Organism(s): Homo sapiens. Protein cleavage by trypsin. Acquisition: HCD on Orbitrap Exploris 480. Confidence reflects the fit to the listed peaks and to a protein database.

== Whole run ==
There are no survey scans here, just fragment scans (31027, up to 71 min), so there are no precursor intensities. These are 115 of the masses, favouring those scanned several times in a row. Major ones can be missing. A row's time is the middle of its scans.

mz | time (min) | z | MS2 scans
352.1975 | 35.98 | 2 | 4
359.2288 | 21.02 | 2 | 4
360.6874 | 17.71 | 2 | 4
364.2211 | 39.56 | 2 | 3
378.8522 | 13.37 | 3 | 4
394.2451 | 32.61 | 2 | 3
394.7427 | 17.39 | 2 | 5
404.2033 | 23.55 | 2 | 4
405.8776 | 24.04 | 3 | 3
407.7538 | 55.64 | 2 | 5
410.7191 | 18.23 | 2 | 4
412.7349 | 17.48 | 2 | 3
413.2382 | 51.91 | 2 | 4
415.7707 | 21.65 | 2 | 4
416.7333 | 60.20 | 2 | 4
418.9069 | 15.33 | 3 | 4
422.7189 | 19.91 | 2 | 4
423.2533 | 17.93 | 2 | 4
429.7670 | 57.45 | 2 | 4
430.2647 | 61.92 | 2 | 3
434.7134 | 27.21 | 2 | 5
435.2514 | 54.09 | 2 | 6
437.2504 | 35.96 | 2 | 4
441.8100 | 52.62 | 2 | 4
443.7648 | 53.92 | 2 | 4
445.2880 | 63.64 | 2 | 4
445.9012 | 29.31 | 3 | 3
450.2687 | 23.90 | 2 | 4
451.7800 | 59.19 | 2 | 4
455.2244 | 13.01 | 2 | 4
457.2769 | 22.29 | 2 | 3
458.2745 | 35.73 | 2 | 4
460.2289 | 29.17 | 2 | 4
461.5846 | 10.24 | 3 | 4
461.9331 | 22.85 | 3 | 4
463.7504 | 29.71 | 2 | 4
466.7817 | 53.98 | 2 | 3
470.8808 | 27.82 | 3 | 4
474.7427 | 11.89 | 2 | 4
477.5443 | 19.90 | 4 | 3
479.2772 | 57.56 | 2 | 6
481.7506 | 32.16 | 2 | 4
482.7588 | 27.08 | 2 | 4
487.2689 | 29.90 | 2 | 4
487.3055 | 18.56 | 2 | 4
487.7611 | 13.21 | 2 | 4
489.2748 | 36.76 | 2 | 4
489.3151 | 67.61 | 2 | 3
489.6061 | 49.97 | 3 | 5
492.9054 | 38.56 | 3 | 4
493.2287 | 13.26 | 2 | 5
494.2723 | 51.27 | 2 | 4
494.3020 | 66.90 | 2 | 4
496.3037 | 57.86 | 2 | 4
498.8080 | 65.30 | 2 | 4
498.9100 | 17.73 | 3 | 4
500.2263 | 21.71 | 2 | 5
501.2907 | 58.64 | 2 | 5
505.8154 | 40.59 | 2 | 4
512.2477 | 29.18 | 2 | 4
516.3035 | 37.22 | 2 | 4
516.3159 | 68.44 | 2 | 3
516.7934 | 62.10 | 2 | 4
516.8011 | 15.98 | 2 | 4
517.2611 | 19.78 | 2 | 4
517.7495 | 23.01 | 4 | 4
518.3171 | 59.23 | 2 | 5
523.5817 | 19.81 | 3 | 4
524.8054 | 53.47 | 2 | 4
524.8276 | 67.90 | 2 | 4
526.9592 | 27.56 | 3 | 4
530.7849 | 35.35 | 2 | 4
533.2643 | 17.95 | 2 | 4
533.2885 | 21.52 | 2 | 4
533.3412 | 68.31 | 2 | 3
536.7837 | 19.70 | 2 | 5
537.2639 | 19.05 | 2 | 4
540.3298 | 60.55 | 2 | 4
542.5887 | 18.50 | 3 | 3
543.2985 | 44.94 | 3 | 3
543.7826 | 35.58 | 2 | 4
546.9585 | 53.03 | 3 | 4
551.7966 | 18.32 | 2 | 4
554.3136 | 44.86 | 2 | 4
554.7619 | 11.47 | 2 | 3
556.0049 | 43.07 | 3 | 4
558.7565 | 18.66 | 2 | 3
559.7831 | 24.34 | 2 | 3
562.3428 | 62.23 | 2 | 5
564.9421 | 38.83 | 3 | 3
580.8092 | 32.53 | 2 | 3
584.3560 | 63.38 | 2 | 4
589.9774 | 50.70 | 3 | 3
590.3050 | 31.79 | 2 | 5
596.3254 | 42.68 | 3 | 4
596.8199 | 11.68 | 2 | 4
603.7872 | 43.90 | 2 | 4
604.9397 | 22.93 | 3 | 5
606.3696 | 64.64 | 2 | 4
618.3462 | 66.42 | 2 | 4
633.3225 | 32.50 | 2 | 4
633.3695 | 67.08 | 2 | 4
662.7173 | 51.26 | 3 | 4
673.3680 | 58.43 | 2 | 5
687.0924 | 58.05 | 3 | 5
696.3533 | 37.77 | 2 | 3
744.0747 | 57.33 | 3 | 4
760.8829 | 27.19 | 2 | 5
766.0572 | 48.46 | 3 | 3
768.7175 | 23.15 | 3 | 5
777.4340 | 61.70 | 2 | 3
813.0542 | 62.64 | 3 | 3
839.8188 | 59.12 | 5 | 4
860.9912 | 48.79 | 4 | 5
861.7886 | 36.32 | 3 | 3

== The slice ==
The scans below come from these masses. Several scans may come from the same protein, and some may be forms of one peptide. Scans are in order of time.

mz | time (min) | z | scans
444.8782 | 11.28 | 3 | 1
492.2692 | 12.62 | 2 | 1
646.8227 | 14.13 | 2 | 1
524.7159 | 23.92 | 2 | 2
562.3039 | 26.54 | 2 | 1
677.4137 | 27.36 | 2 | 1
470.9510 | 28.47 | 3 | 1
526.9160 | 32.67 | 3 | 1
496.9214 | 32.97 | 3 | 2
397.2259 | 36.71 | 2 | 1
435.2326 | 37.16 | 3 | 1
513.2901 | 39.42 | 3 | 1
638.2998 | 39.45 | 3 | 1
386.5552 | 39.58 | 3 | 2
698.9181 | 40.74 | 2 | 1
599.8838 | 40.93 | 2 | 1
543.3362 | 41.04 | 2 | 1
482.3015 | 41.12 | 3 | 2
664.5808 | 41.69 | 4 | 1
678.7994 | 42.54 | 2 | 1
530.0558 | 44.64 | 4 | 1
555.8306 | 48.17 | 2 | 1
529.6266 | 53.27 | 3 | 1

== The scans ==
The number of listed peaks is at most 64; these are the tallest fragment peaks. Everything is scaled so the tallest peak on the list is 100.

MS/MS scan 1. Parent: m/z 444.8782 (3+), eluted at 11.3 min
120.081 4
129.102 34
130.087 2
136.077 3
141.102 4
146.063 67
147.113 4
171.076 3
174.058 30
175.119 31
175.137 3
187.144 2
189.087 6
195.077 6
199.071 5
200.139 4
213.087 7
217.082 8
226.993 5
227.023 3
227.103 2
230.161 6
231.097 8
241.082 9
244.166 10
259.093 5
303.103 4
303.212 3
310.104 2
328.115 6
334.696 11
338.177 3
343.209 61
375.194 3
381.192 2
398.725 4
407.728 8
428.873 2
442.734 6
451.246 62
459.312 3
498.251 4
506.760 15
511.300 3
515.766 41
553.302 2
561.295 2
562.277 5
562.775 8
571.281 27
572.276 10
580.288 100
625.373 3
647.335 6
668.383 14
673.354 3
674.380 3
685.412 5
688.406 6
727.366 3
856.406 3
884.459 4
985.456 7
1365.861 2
Ions assigned:
y1 +R 175.119
y2 +K 303.212
y3 +R 459.312
y3^2 230.161
y5 +PE 685.412
y5^2 343.209
y6^2 +E 407.728
y7^2 +S 451.246
y8^2 +E 515.766
y9^2 +E 580.288
b1 +(+42.01)-M 174.058
b2 +E 303.103
y5-NH3 668.383
y5-NH3^2 334.696
y6-H2O^2 398.725
y7-NH3 884.459
y7-NH3^2 442.734
y8-H2O^2 506.760
y9-H2O^2 571.281
a1 146.063
internal ES-CO 189.087
internal ES-H2O 199.071
internal ES 217.082
internal EP 227.103
internal EE-CO 231.097
internal EE-H2O 241.082
internal EE 259.093
internal PERK 511.300
Sequence: (+42.01)-MEESEPERKR
Chance of being right: 0.99
From: Probable ATP-dependent RNA helicase DDX41 (DDX41, Q9UJV9)

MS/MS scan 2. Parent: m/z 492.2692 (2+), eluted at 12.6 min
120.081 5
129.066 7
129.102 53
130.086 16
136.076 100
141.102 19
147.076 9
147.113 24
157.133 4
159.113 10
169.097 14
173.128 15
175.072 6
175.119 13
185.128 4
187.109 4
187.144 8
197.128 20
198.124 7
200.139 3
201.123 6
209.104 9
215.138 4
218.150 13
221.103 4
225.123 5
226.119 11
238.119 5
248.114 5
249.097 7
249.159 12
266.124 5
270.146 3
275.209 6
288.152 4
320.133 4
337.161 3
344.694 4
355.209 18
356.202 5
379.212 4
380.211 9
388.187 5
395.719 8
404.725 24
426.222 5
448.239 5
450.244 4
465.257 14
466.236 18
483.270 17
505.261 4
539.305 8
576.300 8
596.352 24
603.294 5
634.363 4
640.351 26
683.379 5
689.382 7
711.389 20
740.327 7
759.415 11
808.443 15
Ions assigned:
y1 +K 147.113
y2 +A 218.150
y3 +H 355.209
y4 +Q 483.270
y5 +I 596.352
y6 +Y 759.415
y6^2 380.211
b2 +(-18.01)-EL 225.123
b3 +Y 388.187
y1-H2O 129.102
y1-NH3 130.086
y2-H2O 200.139
y2-NH3 201.123
y4-H2O 465.257
y4-NH3 466.236
a2 197.128
internal QHA 337.161
internal IQH 379.212
internal IQHA 450.244
Y immonium 136.076
Sequence: (-18.01)-ELYIQHAK
Chance of being right: 0.75
From: Transcription factor A, mitochondrial (TFAM, Q00059), if the peptide is right

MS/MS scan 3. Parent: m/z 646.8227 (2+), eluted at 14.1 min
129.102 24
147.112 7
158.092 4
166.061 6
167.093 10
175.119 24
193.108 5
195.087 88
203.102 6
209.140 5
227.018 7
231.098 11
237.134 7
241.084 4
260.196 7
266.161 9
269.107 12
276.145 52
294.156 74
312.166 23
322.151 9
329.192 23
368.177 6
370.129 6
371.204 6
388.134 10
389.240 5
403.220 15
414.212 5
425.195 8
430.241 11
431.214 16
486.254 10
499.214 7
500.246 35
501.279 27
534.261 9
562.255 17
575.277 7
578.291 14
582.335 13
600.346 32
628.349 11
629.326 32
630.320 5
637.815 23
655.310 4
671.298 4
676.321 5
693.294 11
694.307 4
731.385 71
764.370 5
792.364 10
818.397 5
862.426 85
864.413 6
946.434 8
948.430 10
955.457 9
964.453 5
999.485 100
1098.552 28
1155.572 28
Ions assigned:
y1 +R 175.119
y3 +PG 329.192
y4 +T 430.241
y5 +A 501.279
y6 +V 600.346
y7 +M 731.385
y8 +M 862.426
y9 +H 999.485
y9^2 500.246
y10 +V 1098.552
y11 +G 1155.572
y11^2 578.291
b2 +HG 195.087
b3 +V 294.156
b4 +H 431.214
b5 +M 562.255
b6 +M 693.294
b7 +V 792.364
b9 +AT 964.453
y1-NH3 158.092
y3-NH3 312.166
y6-H2O 582.335
b3-H2O 276.145
b9-H2O 946.434
a2 167.093
a3 266.161
a4 403.220
a5 534.261
a7 764.370
precursor-H2O^2 637.815
internal VH-CO 209.140
internal VH 237.134
internal HM 269.107
internal VHM 368.177
internal GVHM 425.195
internal VHMM 499.214
Sequence: HGVHMMVATPGR
Chance of being right: 0.99
From: Probable ATP-dependent RNA helicase DDX41 (DDX41, Q9UJV9)

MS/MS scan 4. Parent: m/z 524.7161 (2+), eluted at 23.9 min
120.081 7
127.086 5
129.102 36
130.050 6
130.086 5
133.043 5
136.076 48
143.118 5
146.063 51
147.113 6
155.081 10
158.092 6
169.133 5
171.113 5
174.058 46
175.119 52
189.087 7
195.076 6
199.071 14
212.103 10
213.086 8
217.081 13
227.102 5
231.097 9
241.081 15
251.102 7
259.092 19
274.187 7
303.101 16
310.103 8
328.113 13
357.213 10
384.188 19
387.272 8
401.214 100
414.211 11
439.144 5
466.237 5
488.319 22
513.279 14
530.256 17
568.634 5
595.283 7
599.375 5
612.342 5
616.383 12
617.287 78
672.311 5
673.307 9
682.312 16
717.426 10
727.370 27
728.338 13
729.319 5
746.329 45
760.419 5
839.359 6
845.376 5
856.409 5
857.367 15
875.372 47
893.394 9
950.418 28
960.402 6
Compared with scan 1, the neutral mass is about 284.20 Da lighter. The peaks in common include scan 1's b1, b2 and y1. Moved by the same mass: scan 1's y5 to 401.214 (y3 here).
Ions assigned:
y1 +R 175.119
y3 +PE 401.214
y4 +E 530.256
y5 +S 617.287
y6 +E 746.329
y7 +E 875.372
b1 +(+42.01)-M 174.058
b2 +E 303.101
y1-NH3 158.092
y3-NH3 384.188
y7-H2O 857.367
a1 146.063
internal ES-CO 189.087
internal ES-H2O 199.071
internal ES 217.081
internal EP 227.102
internal EE-CO 231.097
internal EE-H2O 241.081
internal EE 259.092
Sequence: (+42.01)-MEESEPER
Chance of being right: 0.99
From: Probable ATP-dependent RNA helicase DDX41 (DDX41, Q9UJV9)
Further peaks fit a co-eluting peptide: ARGEVVDYSEQYR/3 at m/z 524.59, with b4 414.211, y3 466.237, b5 513.279, y4 595.283, b6 612.342, y5 682.312, b7 727.370, y6 845.376, y7 960.402

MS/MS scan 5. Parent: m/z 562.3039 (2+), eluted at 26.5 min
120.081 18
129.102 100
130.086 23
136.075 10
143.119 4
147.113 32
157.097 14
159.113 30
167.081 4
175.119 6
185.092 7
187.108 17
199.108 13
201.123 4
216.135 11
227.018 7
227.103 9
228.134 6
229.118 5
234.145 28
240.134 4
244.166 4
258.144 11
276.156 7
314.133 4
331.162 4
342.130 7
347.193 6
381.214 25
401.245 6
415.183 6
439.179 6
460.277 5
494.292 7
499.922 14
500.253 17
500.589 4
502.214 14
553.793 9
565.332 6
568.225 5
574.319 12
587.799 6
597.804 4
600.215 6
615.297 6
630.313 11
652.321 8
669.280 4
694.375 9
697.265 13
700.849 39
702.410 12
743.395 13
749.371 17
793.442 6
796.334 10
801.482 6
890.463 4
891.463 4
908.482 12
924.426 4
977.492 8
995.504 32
Ions assigned:
y1 +K 147.113
y2 +S 234.145
y3 +F 381.214
y4 +I 494.292
y5 +A 565.332
y6 +E 694.375
y7 +V 793.442
y8 +D 908.482
y9 +S 995.504
b2 +KS 216.135
b3 +D 331.162
b6 +VEA 630.313
b7 +I 743.395
b8 +F 890.463
b9 +S 977.492
y1-H2O 129.102
y1-NH3 130.086
b2-NH3 199.108
b3-NH3 314.133
precursor-NH3^2 553.793
internal DVEA 415.183
F immonium 120.081
b8 13C 891.463
Sequence: KSDVEAIFSK
Chance of being right: 0.99
From: Heterogeneous nuclear ribonucleoproteins C1/C2 (HNRNPC, P07910) (or a close relative)
Further peaks fit a co-eluting peptide: VSPPEDEEVKNLAEK/3 at m/z 561.95, with b2 187.108, y2 276.156, y3 347.193, y4 460.277, y5 574.319, y6 702.410, y7 801.482

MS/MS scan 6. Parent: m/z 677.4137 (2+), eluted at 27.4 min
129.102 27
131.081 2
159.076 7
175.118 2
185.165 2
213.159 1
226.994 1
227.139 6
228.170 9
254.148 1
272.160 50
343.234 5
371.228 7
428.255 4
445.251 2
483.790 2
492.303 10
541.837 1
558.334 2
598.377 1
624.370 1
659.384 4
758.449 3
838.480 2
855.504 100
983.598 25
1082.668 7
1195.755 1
Ions assigned:
y1 +R 175.118
y4 +NVG 445.251
y5 +I 558.334
y6 +T 659.384
y7 +V 758.449
y8 +P 855.504
y8^2 428.255
y9 +K 983.598
y9^2 492.303
y10 +V 1082.668
y10^2 541.837
y11 +L 1195.755
y11^2 598.377
b2 +SA 159.076
b3 +L 272.160
b4 +V 371.228
y8-NH3 838.480
y9-NH3^2 483.790
b3-H2O 254.148
a2 131.081
a4 343.234
internal LV-CO 185.165
internal LV 213.159
internal VK 228.170
internal PVTINV 624.370
Sequence: SALVKPVTINVGR
Chance of being right: 0.99
From: Probable ATP-dependent RNA helicase DDX41 (DDX41, Q9UJV9)

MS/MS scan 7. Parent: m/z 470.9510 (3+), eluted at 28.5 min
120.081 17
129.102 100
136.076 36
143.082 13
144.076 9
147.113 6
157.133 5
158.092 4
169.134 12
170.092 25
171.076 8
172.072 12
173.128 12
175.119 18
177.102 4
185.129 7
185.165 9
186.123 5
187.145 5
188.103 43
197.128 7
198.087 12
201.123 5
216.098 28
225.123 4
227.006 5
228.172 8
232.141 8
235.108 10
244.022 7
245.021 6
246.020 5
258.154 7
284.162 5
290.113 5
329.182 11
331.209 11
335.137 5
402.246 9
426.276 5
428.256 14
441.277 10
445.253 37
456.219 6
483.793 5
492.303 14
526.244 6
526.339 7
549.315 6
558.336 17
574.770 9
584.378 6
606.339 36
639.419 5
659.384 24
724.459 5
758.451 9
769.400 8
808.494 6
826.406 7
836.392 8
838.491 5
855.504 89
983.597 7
Relative to scan 6, the neutral mass is about 57.02 Da heavier. Recurring here: that scan's y1, y4, y5, y6, y7, y8, y9 and y9^2. Moved by the same mass: that scan's b2 to 216.098, b3 to 329.182.
Ions assigned:
y1 +R 175.119
y2 +G 232.141
y3 +V 331.209
y4 +N 445.253
y5 +I 558.336
y6 +T 659.384
y7 +V 758.451
y8 +P 855.504
y9 +K 983.597
y9^2 492.303
b2 +(+57.02)-SA 216.098
b3 +L 329.182
y1-NH3 158.092
y9-NH3^2 483.793
b2-H2O 198.087
a2 188.103
internal AL-CO 157.133
internal PV-CO 169.134
internal VT-CO 173.128
internal AL 185.129
internal PV 197.128
internal VT 201.123
internal VK 228.172
Sequence: (+57.02)-SALVKPVTINVGR
Chance of being right: 0.75
From: Probable ATP-dependent RNA helicase DDX41 (DDX41, Q9UJV9), if the peptide is right

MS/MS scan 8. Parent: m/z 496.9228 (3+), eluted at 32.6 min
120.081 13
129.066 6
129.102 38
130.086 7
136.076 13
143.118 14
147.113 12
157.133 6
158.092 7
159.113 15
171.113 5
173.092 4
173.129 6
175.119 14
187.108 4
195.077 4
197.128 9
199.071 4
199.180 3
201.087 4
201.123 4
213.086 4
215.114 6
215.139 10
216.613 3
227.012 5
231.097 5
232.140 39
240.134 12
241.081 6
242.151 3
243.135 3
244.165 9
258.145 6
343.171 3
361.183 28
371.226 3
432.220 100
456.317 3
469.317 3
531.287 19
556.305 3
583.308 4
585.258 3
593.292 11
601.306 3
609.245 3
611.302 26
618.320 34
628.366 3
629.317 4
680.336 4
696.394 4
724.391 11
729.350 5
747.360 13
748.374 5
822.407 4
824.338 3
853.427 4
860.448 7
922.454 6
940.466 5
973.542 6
Ions assigned:
y1 +R 175.119
y2 +G 232.140
y3 +E 361.183
y4 +A 432.220
y4^2 216.613
y5 +V 531.287
y6 +S 618.320
y7 +E 747.360
y8 +L 860.448
b5 629.317
y1-NH3 158.092
y2-NH3 215.114
y3-H2O 343.171
y7-H2O 729.350
b2-H2O 241.081
b5-H2O 611.302
b6-H2O 724.391
b7-H2O 853.427
b8-H2O 940.466
a2 231.097
internal VA-CO 143.118
internal SV-CO 159.113
internal VA 171.113
internal AE-CO 173.092
internal SV 187.108
internal AE 201.087
internal LE-CO 215.139
internal EK-H2O 240.134
internal LE 243.135
internal EK 258.145
internal EKI 371.226
Sequence: EEEKILESVAEGR
Chance of being right: 0.99
From: Probable ATP-dependent RNA helicase DDX41 (DDX41, Q9UJV9)

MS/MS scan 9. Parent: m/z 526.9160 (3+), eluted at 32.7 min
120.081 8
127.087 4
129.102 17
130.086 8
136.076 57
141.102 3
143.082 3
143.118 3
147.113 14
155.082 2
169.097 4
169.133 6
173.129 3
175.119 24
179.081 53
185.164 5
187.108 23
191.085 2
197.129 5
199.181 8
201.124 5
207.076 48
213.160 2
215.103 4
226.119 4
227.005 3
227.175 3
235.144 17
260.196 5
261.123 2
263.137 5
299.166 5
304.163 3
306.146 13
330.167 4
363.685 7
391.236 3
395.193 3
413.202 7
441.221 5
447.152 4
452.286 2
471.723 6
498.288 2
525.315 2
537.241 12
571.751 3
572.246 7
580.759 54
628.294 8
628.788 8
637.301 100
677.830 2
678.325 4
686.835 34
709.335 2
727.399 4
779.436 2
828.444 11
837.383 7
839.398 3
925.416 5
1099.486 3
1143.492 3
Ions assigned:
y1 +R 175.119
y2 +E 304.163
y3 +H 441.221
y4^2 +R 299.166
y5^2 +E 363.685
y7^2 +SE 471.723
y8^2 +M 537.241
y9^2 +S 580.759
y11^2 +VL 686.835
b1 +(+43.01)-Y 207.076
b2 +V 306.146
b5 +LSM 637.301
y5-NH3 709.335
y7-NH3 925.416
y9-NH3 1143.492
y9-H2O^2 571.751
y9-NH3^2 572.246
y10-H2O^2 628.294
y10-NH3^2 628.788
y11-H2O^2 677.830
y11-NH3^2 678.325
a1 179.081
a3 391.236
internal LS-CO 173.129
internal VL-CO 185.164
internal LS 201.124
internal VL 213.160
Y immonium 136.076
Sequence: (+43.01)-YVLSMSEERHER
Chance of being right: 0.90
From: Probable ATP-dependent RNA helicase DDX41 (DDX41, Q9UJV9)

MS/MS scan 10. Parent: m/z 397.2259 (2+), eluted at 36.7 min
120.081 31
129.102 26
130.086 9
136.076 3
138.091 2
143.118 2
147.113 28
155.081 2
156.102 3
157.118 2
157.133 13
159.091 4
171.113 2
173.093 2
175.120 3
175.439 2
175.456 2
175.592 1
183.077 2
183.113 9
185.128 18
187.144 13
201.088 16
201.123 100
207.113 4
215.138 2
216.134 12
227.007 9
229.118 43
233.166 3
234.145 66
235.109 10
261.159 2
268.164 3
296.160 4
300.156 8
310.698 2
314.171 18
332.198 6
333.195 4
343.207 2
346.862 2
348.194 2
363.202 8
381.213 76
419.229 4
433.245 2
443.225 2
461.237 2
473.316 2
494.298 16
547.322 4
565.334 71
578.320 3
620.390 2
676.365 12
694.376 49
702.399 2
Relative to scan 5, the neutral mass is about 330.16 Da lighter. Shared peaks include that scan's y1, y2, y3, y4, y5 and y6. Shifted by that mass: that scan's b6 to 300.156 (b3 here).
Ions assigned:
y1 +K 147.113
y2 +S 234.145
y3 +F 381.213
y4 +I 494.298
y5 +A 565.334
y6 +E 694.376
b2 +VE 229.118
b3 +A 300.156
y1-H2O 129.102
y1-NH3 130.086
y2-H2O 216.134
y3-H2O 363.202
y5-H2O 547.322
y6-H2O 676.365
a2 201.123
internal AI-CO 157.133
internal EA-CO 173.093
internal EA-H2O 183.077
internal AI 185.128
internal EA 201.088
internal FS-CO 207.113
internal IF-CO 233.166
internal FS 235.109
internal IF 261.159
internal EAI-H2O 296.160
internal EAI 314.171
internal AIF 332.198
internal IFS 348.194
internal AIFS 419.229
internal EAIF 461.237
F immonium 120.081
Sequence: VEAIFSK
Chance of being right: 0.99
From: Heterogeneous nuclear ribonucleoproteins C1/C2 (HNRNPC, P07910) (or a close relative)

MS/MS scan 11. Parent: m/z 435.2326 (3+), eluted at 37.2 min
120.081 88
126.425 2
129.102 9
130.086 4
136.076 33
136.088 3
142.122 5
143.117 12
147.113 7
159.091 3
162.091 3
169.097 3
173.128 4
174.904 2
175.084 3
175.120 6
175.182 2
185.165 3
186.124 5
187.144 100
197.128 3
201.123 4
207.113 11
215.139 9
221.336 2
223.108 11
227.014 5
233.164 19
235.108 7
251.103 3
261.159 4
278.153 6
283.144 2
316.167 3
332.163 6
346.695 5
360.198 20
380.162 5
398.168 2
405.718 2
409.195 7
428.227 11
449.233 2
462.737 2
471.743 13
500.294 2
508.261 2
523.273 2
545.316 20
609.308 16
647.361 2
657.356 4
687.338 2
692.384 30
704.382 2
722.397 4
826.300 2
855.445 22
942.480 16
Ions assigned:
y1 +R 175.120
y3 +GQ 360.198
y4 +K(+57.02) 545.316
y5 +F 692.384
y5^2 346.695
y6 +Y 855.445
y6^2 428.227
y7 +S 942.480
y7^2 471.743
b2 +TI 215.139
y7-H2O^2 462.737
b2-H2O 197.128
a2 187.144
internal FS-CO 207.113
internal SY-CO 223.108
internal IF-CO 233.164
internal FS 235.108
internal SY 251.103
internal IF 261.159
internal FSY-H2O 380.162
internal FSY 398.168
F immonium 120.081
Y immonium 136.076
Sequence: TIFSYFK(+57.02)GQR
Chance of being right: 0.75
From: Probable ATP-dependent RNA helicase DDX41 (DDX41, Q9UJV9), if the peptide is right

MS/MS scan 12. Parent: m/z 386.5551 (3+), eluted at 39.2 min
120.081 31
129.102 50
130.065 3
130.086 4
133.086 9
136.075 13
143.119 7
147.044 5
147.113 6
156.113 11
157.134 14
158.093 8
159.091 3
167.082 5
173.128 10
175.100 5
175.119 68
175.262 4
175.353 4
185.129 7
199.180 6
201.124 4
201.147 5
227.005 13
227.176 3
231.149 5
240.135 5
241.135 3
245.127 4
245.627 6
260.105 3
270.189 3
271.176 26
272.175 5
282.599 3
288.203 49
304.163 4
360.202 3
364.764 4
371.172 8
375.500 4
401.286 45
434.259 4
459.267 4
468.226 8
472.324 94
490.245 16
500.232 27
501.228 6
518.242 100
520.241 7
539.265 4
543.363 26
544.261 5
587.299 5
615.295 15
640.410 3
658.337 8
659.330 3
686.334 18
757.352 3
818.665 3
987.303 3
Ions assigned:
y1 +R 175.119
y2 +L 288.203
y3 +I 401.286
y3^2 201.147
y4 +A 472.324
y5 +A 543.363
y6 +P 640.410
b3 +(-18.01)-EMK 371.172
b4 +F 518.242
b5 +P 615.295
b6 +A 686.334
y1-NH3 158.093
y2-NH3 271.176
b4-H2O 500.232
a4 490.245
a5 587.299
a6 658.337
internal AI-CO 157.134
internal AI 185.129
internal IL-CO 199.180
internal IL 227.176
internal PAA 240.135
internal FP 245.127
F immonium 120.081
Sequence: (-18.01)-EMKFPAAILR
Chance of being right: 0.70
From: Probable ATP-dependent RNA helicase DDX41 (DDX41, Q9UJV9), if the peptide is right

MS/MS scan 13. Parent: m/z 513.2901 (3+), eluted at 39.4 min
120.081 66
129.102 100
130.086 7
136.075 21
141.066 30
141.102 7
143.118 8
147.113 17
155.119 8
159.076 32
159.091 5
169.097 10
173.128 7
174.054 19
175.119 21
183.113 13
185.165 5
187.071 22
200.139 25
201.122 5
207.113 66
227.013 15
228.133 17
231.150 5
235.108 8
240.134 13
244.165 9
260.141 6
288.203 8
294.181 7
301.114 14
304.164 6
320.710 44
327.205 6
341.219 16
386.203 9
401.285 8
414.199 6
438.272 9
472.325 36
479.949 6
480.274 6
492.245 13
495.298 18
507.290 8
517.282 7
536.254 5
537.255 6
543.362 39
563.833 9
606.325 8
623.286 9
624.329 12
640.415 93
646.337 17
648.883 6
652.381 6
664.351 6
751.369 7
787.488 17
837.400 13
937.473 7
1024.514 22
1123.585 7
Ions assigned:
y1 +R 175.119
y2 +L 288.203
y3 +I 401.285
y4 +A 472.325
y5 +A 543.362
y6 +P 640.415
y6^2 320.710
y7 +F 787.488
y11^2 652.381
b2 +SF 235.108
b4 +KE 492.245
b5 +M 623.286
a2 207.113
precursor-H2O^3 507.290
internal PA-CO 141.102
internal PA 169.097
internal PAA 240.134
internal MK 260.141
internal KEMK 517.282
internal FKEM 536.254
F immonium 120.081
Sequence: SFKEMKFPAAILR
Chance of being right: 0.99
From: Probable ATP-dependent RNA helicase DDX41 (DDX41, Q9UJV9)

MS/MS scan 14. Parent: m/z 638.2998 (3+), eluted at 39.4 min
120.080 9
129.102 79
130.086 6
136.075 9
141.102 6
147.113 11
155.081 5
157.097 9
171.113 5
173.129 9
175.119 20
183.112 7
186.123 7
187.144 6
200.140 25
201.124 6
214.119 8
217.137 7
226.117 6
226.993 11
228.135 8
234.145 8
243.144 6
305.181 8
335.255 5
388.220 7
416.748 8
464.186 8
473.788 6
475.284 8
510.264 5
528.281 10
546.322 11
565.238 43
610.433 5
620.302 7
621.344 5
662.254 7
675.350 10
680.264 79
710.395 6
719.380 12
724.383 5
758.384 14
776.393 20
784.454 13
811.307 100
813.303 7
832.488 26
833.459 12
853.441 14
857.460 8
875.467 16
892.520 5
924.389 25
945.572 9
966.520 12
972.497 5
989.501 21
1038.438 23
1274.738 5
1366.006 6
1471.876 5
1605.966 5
Ions assigned:
y1 +R 175.119
y3 +C(+57.02)E 464.186
y4 +T 565.238
y5 +D 680.264
y6 +M 811.307
y7 +I 924.389
y8 +N 1038.438
b2 +GV 157.097
b5 +NKE 528.281
b6 +F 675.350
b7 +T 776.393
b8 +V 875.467
b9 +N 989.501
y5-H2O 662.254
b5-H2O 510.264
b7-H2O 758.384
b8-H2O 857.460
a2 129.102
a3 243.144
internal TV-CO 173.129
internal TV-H2O 183.112
internal VN-CO 186.123
internal NI-CO 200.140
internal TV 201.124
internal VN 214.119
internal NI 228.135
F immonium 120.080
Sequence: GVNKEFTVNIMDTC(+57.02)ER
Chance of being right: 0.99
From: DnaJ homolog subfamily A member 3, mitochondrial (DNAJA3, Q96EY1)

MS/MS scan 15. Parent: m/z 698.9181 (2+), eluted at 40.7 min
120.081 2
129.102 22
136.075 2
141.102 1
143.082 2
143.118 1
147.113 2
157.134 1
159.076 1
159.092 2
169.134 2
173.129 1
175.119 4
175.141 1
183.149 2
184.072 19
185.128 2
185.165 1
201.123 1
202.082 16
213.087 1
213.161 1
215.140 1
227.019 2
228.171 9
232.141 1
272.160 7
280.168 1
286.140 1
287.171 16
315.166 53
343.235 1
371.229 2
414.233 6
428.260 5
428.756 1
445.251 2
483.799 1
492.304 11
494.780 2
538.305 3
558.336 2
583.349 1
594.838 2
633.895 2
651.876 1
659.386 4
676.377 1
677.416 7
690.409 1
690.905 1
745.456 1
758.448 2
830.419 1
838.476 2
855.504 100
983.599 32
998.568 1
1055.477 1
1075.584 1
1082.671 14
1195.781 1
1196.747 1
Relative to scan 6, the neutral mass is about 43.01 Da heavier. Recurring here: that scan's y5, y6, y7, y8, y8^2, y9, y9^2 and y10. Moved by the same mass: that scan's b2 to 202.082, b3 to 315.166, b4 to 414.233.
Ions assigned:
y1 +R 175.119
y2 +G 232.141
y4 +NV 445.251
y5 +I 558.336
y6 +T 659.386
y7 +V 758.448
y8 +P 855.504
y8^2 428.260
y9 +K 983.599
y9^2 492.304
y10 +V 1082.671
y12^2 +AL 633.895
b2 +(+43.01)-SA 202.082
b3 +L 315.166
b4 +V 414.233
b11^2 583.349
y8-NH3 838.476
b2-H2O 184.072
a3 287.171
precursor-NH3^2 690.409
internal AL-CO 157.134
internal VT-CO 173.129
internal AL 185.128
internal LV-CO 185.165
internal VT 201.123
internal LV 213.161
internal TI 215.140
internal VK 228.171
precursor-NH3^2 13C 690.905
Sequence: (+43.01)-SALVKPVTINVGR
Chance of being right: 0.90
From: Probable ATP-dependent RNA helicase DDX41 (DDX41, Q9UJV9)

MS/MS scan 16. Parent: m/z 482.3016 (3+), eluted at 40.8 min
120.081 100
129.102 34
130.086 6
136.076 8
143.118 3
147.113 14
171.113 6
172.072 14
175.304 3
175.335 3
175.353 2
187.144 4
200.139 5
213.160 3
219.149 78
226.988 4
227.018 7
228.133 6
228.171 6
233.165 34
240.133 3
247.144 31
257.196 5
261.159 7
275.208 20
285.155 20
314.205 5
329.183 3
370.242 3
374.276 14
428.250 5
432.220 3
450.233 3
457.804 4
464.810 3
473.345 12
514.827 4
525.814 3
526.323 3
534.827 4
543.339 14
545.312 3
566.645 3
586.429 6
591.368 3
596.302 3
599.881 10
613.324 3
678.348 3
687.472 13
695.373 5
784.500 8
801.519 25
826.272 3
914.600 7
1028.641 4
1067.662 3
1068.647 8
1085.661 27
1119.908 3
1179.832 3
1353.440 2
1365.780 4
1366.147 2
Ions assigned:
y1 +K 147.113
y2 +K 275.208
y3 +V 374.276
y4 +V 473.345
y5 +L 586.429
y6 +T 687.472
y7 +N 801.519
y8 +L 914.600
y8^2 457.804
y9 +N 1028.641
y9^2 514.827
y10 +G 1085.661
y10^2 543.339
y11^2 +I 599.881
b2 +VF 247.144
y1-H2O 129.102
y1-NH3 130.086
y2-H2O 257.196
y7-NH3 784.500
y10-H2O 1067.662
y10-NH3 1068.647
y10-NH3^2 534.827
y11-NH3^2 591.368
a2 219.149
internal IG-CO 143.118
internal IG 171.113
internal GN 172.072
internal NL-CO 200.139
internal LV 213.160
internal NL 228.133
internal VK 228.171
internal FI-CO 233.165
internal FI 261.159
internal IGN 285.155
internal TLV 314.205
internal LNT 329.183
internal NTLV 428.250
F immonium 120.081
Sequence: VFIGNLNTLVVKK
Chance of being right: 0.99
From: Heterogeneous nuclear ribonucleoproteins C1/C2 (HNRNPC, P07910) (or a close relative)

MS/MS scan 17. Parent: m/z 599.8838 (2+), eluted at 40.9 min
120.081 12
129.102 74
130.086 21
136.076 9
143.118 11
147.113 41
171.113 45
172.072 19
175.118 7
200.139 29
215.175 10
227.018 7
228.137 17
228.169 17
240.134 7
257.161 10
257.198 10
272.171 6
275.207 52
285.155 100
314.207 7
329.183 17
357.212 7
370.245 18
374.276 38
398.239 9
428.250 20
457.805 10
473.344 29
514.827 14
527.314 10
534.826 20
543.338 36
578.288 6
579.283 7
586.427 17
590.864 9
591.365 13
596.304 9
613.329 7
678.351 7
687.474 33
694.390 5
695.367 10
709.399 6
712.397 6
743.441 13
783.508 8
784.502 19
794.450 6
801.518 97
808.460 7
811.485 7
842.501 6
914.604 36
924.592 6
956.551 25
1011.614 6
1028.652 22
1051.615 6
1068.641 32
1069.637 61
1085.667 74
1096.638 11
Against scan 16, this peptide measures about 246.13 Da lighter. The peaks in common include that scan's y6, y7, y8, y8^2, y9, y9^2, y10 and y10^2.
Ions assigned:
y1 +K 147.113
y2 +K 275.207
y3 +V 374.276
y4 +V 473.344
y5 +L 586.427
y6 +T 687.474
y7 +N 801.518
y8 +L 914.604
y8^2 457.805
y9 +N 1028.652
y9^2 514.827
y10 +G 1085.667
y10^2 543.338
b2 +IG 171.113
b3 +N 285.155
b4 +L 398.239
b6 +NT 613.329
y1-H2O 129.102
y1-NH3 130.086
y2-H2O 257.198
y7-H2O 783.508
y9-NH3 1011.614
y10-NH3 1068.641
y10-NH3^2 534.826
b6-NH3 596.304
b8-NH3 808.460
a2 143.118
a3 257.161
a4 370.245
precursor-NH3^2 591.365
internal GN 172.072
internal VK 228.169
internal TLV 314.207
internal LNT 329.183
internal NTLV 428.250
Sequence: IGNLNTLVVKK
Chance of being right: 0.90
From: Heterogeneous nuclear ribonucleoproteins C1/C2 (HNRNPC, P07910) (or a close relative)

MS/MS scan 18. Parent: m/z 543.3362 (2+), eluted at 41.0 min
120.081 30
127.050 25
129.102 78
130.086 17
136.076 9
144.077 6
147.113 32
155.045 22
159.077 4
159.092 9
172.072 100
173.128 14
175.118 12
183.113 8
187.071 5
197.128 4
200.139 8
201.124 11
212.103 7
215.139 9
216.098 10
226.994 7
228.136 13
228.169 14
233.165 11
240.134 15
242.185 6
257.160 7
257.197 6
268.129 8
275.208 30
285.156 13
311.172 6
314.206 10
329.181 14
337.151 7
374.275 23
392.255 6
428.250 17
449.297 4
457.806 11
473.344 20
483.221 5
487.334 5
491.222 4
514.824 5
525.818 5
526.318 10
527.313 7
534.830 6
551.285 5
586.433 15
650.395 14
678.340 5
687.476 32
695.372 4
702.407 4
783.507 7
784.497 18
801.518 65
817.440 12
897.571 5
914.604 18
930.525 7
Against scan 17, the neutral mass is about 113.10 Da lighter. Shared peaks include that scan's y3, y4, y5, y6, y7, y8, y8^2 and y9^2.
Ions assigned:
y1 +K 147.113
y2 +K 275.208
y3 +V 374.275
y4 +V 473.344
y5 +L 586.433
y6 +T 687.476
y7 +N 801.518
y8 +L 914.604
y8^2 457.806
y9^2 +N 514.824
b2 +GN 172.072
b3 +L 285.156
y1-H2O 129.102
y1-NH3 130.086
y2-H2O 257.197
y7-H2O 783.507
y7-NH3 784.497
y7-H2O^2 392.255
y8-NH3 897.571
y8-NH3^2 449.297
b2-NH3 155.045
b3-NH3 268.129
b5-NH3 483.221
b7-NH3 695.372
a2 144.077
a3 257.160
precursor-NH3^2 534.830
internal TL-H2O 197.128
internal NL-CO 200.139
internal TL 215.139
internal NT 216.098
internal NL 228.136
internal VK 228.169
internal LNT-H2O 311.172
internal TLV 314.206
internal LNT 329.181
internal NTLV 428.250
Sequence: GNLNTLVVKK
Chance of being right: 0.99
From: Heterogeneous nuclear ribonucleoproteins C1/C2 (HNRNPC, P07910) (or a close relative)

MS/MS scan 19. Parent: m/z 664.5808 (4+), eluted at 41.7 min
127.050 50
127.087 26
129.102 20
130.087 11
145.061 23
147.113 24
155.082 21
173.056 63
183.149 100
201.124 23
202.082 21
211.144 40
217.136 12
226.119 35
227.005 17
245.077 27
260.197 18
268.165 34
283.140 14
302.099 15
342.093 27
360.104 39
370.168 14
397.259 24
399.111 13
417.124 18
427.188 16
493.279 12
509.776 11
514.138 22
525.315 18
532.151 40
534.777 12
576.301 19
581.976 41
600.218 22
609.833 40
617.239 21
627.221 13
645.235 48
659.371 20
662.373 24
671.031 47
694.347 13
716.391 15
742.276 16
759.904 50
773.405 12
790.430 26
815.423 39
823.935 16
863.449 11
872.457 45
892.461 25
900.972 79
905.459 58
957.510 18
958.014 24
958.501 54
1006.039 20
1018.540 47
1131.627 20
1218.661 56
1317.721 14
Ions assigned:
y1 +K 147.113
y2 +L 260.197
y3 +H 397.259
y4 +Q 525.315
y5 +H 662.373
y6 +Q 790.430
y7 +D 905.459
y8 +L 1018.540
y8^2 509.776
y9 +L 1131.627
y10 +S 1218.661
y10^2 609.833
y11 +V 1317.721
y11^2 659.371
y12^2 +N 716.391
y13^2 +S 759.904
y14^2 +Q 823.935
y15^2 +P 872.457
y15^3 581.976
y16^2 +G 900.972
y17^2 +L 957.510
y18^2 +P 1006.039
y18^3 671.031
b2 +GD 173.056
b3 +E 302.099
b4 +D 417.124
b5 +D 532.151
b6 +I 645.235
y1-H2O 129.102
y1-NH3 130.087
y6-NH3 773.405
y14-NH3^2 815.423
y15-H2O^2 863.449
y16-NH3^2 892.461
b4-H2O 399.111
b5-H2O 514.138
b6-H2O 627.221
a2 145.061
a6 617.239
internal GP-CO 127.087
internal GP 155.082
internal IP-CO 183.149
internal SL 201.124
internal SN 202.082
internal IP 211.144
internal PQ 226.119
internal DE 245.077
internal PLG 268.165
internal GPQ 283.140
internal DED-H2O 342.093
internal DED 360.104
internal PLGPQ 493.279
y17^2 13C 958.014
Sequence: GDEDDIPLGPQSNVSLLDQHQHLK
Chance of being right: 0.99
From: Probable ATP-dependent RNA helicase DDX41 (DDX41, Q9UJV9)

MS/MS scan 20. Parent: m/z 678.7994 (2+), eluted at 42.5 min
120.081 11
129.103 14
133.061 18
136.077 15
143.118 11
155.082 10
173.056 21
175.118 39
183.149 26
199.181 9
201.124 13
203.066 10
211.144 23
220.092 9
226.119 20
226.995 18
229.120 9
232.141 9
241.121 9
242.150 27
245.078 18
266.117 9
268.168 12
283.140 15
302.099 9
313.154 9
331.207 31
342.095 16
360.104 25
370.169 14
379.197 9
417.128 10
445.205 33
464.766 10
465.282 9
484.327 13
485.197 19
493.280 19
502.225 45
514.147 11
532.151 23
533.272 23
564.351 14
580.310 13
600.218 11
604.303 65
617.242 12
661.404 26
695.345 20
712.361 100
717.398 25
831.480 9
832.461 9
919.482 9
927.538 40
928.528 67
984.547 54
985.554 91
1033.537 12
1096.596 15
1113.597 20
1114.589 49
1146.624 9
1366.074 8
Relative to scan 19, the neutral mass is about 1298.71 Da lighter. Recurring here: scan 19's b2, b3, b4 and b5.
Ions assigned:
y1 +N 133.061
y2 +S 220.092
y4 +PQ 445.205
y5 +G 502.225
y7 +PL 712.361
b2 +GD 173.056
b3 +E 302.099
b4 +D 417.128
b5 +D 532.151
y2-NH3 203.066
y5-NH3 485.197
y7-NH3 695.345
b5-H2O 514.147
internal PLG 268.168
internal GPQ 283.140
internal PQS 313.154
internal DED-H2O 342.095
internal DED 360.104
internal GPQS 370.169
internal PLGPQ 493.280
internal PLGPQS 580.310
Sequence: GDEDDIPLGPQSN
Chance of being right: 0.99
From: Probable ATP-dependent RNA helicase DDX41 (DDX41, Q9UJV9)

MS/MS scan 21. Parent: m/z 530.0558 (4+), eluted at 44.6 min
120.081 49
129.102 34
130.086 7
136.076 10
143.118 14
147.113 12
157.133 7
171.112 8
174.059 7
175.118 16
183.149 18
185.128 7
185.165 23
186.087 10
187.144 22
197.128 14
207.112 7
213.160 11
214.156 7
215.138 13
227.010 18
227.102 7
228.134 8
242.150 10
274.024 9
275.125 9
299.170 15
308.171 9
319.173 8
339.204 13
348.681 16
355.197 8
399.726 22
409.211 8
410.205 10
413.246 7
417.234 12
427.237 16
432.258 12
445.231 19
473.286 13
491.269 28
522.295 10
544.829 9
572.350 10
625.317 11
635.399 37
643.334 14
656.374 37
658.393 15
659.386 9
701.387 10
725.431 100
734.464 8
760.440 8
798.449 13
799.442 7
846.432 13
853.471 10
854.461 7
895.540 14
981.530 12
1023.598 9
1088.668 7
Ions assigned:
y1 +R 175.118
y3 +SG 319.173
y4 +L 432.258
y7 +PT(-18.01)I 725.431
y9 +GI 895.540
y10 +Q 1023.598
b2 +GI 171.112
b3 +H 308.171
b4 +H 445.231
b6 +PT 643.334
b8 +PI 853.471
b8^2 427.237
b9 +Q 981.530
b9^2 491.269
b6-H2O 625.317
a2 143.118
a4 417.234
internal IQG 299.170
internal PIQ 339.204
Sequence: GIHHPTPIQIQGIPT(-18.01)ILSGR
Chance of being right: 0.85
From: Probable ATP-dependent RNA helicase DDX41 (DDX41, Q9UJV9)

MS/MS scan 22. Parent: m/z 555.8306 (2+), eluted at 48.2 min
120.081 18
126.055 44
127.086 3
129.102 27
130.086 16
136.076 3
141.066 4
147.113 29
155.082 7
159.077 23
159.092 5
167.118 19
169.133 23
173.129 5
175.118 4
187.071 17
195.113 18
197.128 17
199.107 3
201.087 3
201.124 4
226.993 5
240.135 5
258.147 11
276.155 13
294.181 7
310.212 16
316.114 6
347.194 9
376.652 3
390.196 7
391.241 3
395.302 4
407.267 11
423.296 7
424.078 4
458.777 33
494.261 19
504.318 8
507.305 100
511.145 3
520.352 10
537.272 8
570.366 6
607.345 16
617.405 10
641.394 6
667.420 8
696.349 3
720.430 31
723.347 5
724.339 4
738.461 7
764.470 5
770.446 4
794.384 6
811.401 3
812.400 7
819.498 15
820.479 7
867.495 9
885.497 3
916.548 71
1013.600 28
Ions assigned:
y1 +K 147.113
y2 +E 276.155
y3 +A 347.194
y4 +F 494.261
y5 +I 607.345
y6 +L 720.430
y7 +V 819.498
y8 +P 916.548
y8^2 458.777
y9 +P 1013.600
y9^2 507.305
b2 +PP 195.113
b5 +PVL 504.318
b6 +I 617.405
b7 +F 764.470
y1-H2O 129.102
y1-NH3 130.086
y2-H2O 258.147
a2 167.118
internal PV-CO 169.133
internal PV 197.128
internal AE 201.087
internal PPV 294.181
internal PVL 310.212
internal PPVL 407.267
internal PVLI 423.296
internal PPVLI 520.352
internal PVLIF 570.366
internal PPVLIF 667.420
F immonium 120.081
Sequence: PPPVLIFAEK
Chance of being right: 0.99
From: Probable ATP-dependent RNA helicase DDX41 (DDX41, Q9UJV9)

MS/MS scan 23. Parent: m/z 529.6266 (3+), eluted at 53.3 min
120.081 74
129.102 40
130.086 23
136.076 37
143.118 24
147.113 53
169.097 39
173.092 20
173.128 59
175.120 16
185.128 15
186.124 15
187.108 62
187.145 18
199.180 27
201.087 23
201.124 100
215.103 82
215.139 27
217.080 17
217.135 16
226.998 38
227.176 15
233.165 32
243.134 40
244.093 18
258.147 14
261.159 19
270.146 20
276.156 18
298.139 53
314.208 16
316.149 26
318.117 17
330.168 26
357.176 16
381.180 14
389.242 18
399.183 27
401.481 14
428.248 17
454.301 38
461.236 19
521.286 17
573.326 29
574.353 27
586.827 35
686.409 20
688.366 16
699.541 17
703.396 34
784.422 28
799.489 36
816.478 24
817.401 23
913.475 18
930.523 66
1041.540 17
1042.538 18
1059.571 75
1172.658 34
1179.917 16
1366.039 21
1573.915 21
Ions assigned:
y1 +K 147.113
y2 +E 276.156
y3 +I 389.242
y4 +K(+57.02) 574.353
y5 +E 703.396
y6 +L 816.478
y7 +N 930.523
y8 +E 1059.571
y9 +L 1172.658
y9^2 586.827
b2 +VD 215.103
y1-H2O 129.102
y1-NH3 130.086
y2-H2O 258.147
y8-H2O 1041.540
y8-NH3 1042.538
y8-H2O^2 521.286
a2 187.108
internal DSL-H2O 298.139
internal SLL 314.208
internal DSL 316.149
internal LEN 357.176
internal LEK(+57.02) 428.248
Sequence: VDSLLENLEK(+57.02)IEK
Chance of being right: 0.75
From: Heterogeneous nuclear ribonucleoproteins C1/C2 (HNRNPC, P07910) (or a close relative), if the peptide is right

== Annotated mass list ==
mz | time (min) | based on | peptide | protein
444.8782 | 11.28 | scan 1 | (+42.01)-MEESEPERKR | DDX41
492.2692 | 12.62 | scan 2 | (-18.01)-ELYIQHAK (uncertain) | TFAM, if the peptide is right
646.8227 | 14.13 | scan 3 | HGVHMMVATPGR | DDX41
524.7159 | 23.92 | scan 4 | (+42.01)-MEESEPER | DDX41
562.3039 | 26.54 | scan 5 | KSDVEAIFSK | HNRNPC (or a close relative)
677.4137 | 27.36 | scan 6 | SALVKPVTINVGR | DDX41
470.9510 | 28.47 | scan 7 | (+57.02)-SALVKPVTINVGR (uncertain) | DDX41, if the peptide is right
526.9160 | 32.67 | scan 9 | (+43.01)-YVLSMSEERHER | DDX41
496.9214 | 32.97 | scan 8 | EEEKILESVAEGR | DDX41
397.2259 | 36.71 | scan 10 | VEAIFSK | HNRNPC (or a close relative)
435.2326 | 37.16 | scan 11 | TIFSYFK(+57.02)GQR (uncertain) | DDX41, if the peptide is right
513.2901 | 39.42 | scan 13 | SFKEMKFPAAILR | DDX41
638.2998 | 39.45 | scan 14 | GVNKEFTVNIMDTC(+57.02)ER | DNAJA3
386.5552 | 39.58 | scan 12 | (-18.01)-EMKFPAAILR (uncertain) | DDX41, if the peptide is right
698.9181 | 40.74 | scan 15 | (+43.01)-SALVKPVTINVGR | DDX41
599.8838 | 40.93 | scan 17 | IGNLNTLVVKK | HNRNPC (or a close relative)
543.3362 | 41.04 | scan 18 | GNLNTLVVKK | HNRNPC (or a close relative)
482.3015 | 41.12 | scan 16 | VFIGNLNTLVVKK | HNRNPC (or a close relative)
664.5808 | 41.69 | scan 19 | GDEDDIPLGPQSNVSLLDQHQHLK | DDX41
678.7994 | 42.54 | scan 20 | GDEDDIPLGPQSN | DDX41
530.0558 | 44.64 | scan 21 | GIHHPTPIQIQGIPT(-18.01)ILSGR | DDX41
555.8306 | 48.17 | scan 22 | PPPVLIFAEK | DDX41
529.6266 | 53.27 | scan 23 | VDSLLENLEK(+57.02)IEK (uncertain) | HNRNPC (or a close relative), if the peptide is right

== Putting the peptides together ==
- Scans 1, 3, 4, 6, 8, 9, 13, 15, 19, 20, 21 and 22: 11 peptides of Probable ATP-dependent RNA helicase DDX41 (DDX41, Q9UJV9). These scans cover residues 1-10, 72-95, 112-124, 151-162, 182-194, 200-219, 312-323, 388-400 and 432-441 of its 622 residues. Scans 7, 11 and 12 may belong here too.
- Scans 5, 10, 16, 17 and 18: 5 peptides of Heterogeneous nuclear ribonucleoproteins C1/C2 (HNRNPC, P07910). These scans cover residues 18-39 of its 306 residues. Each could also come from a close relative. Scan 23 may belong here too.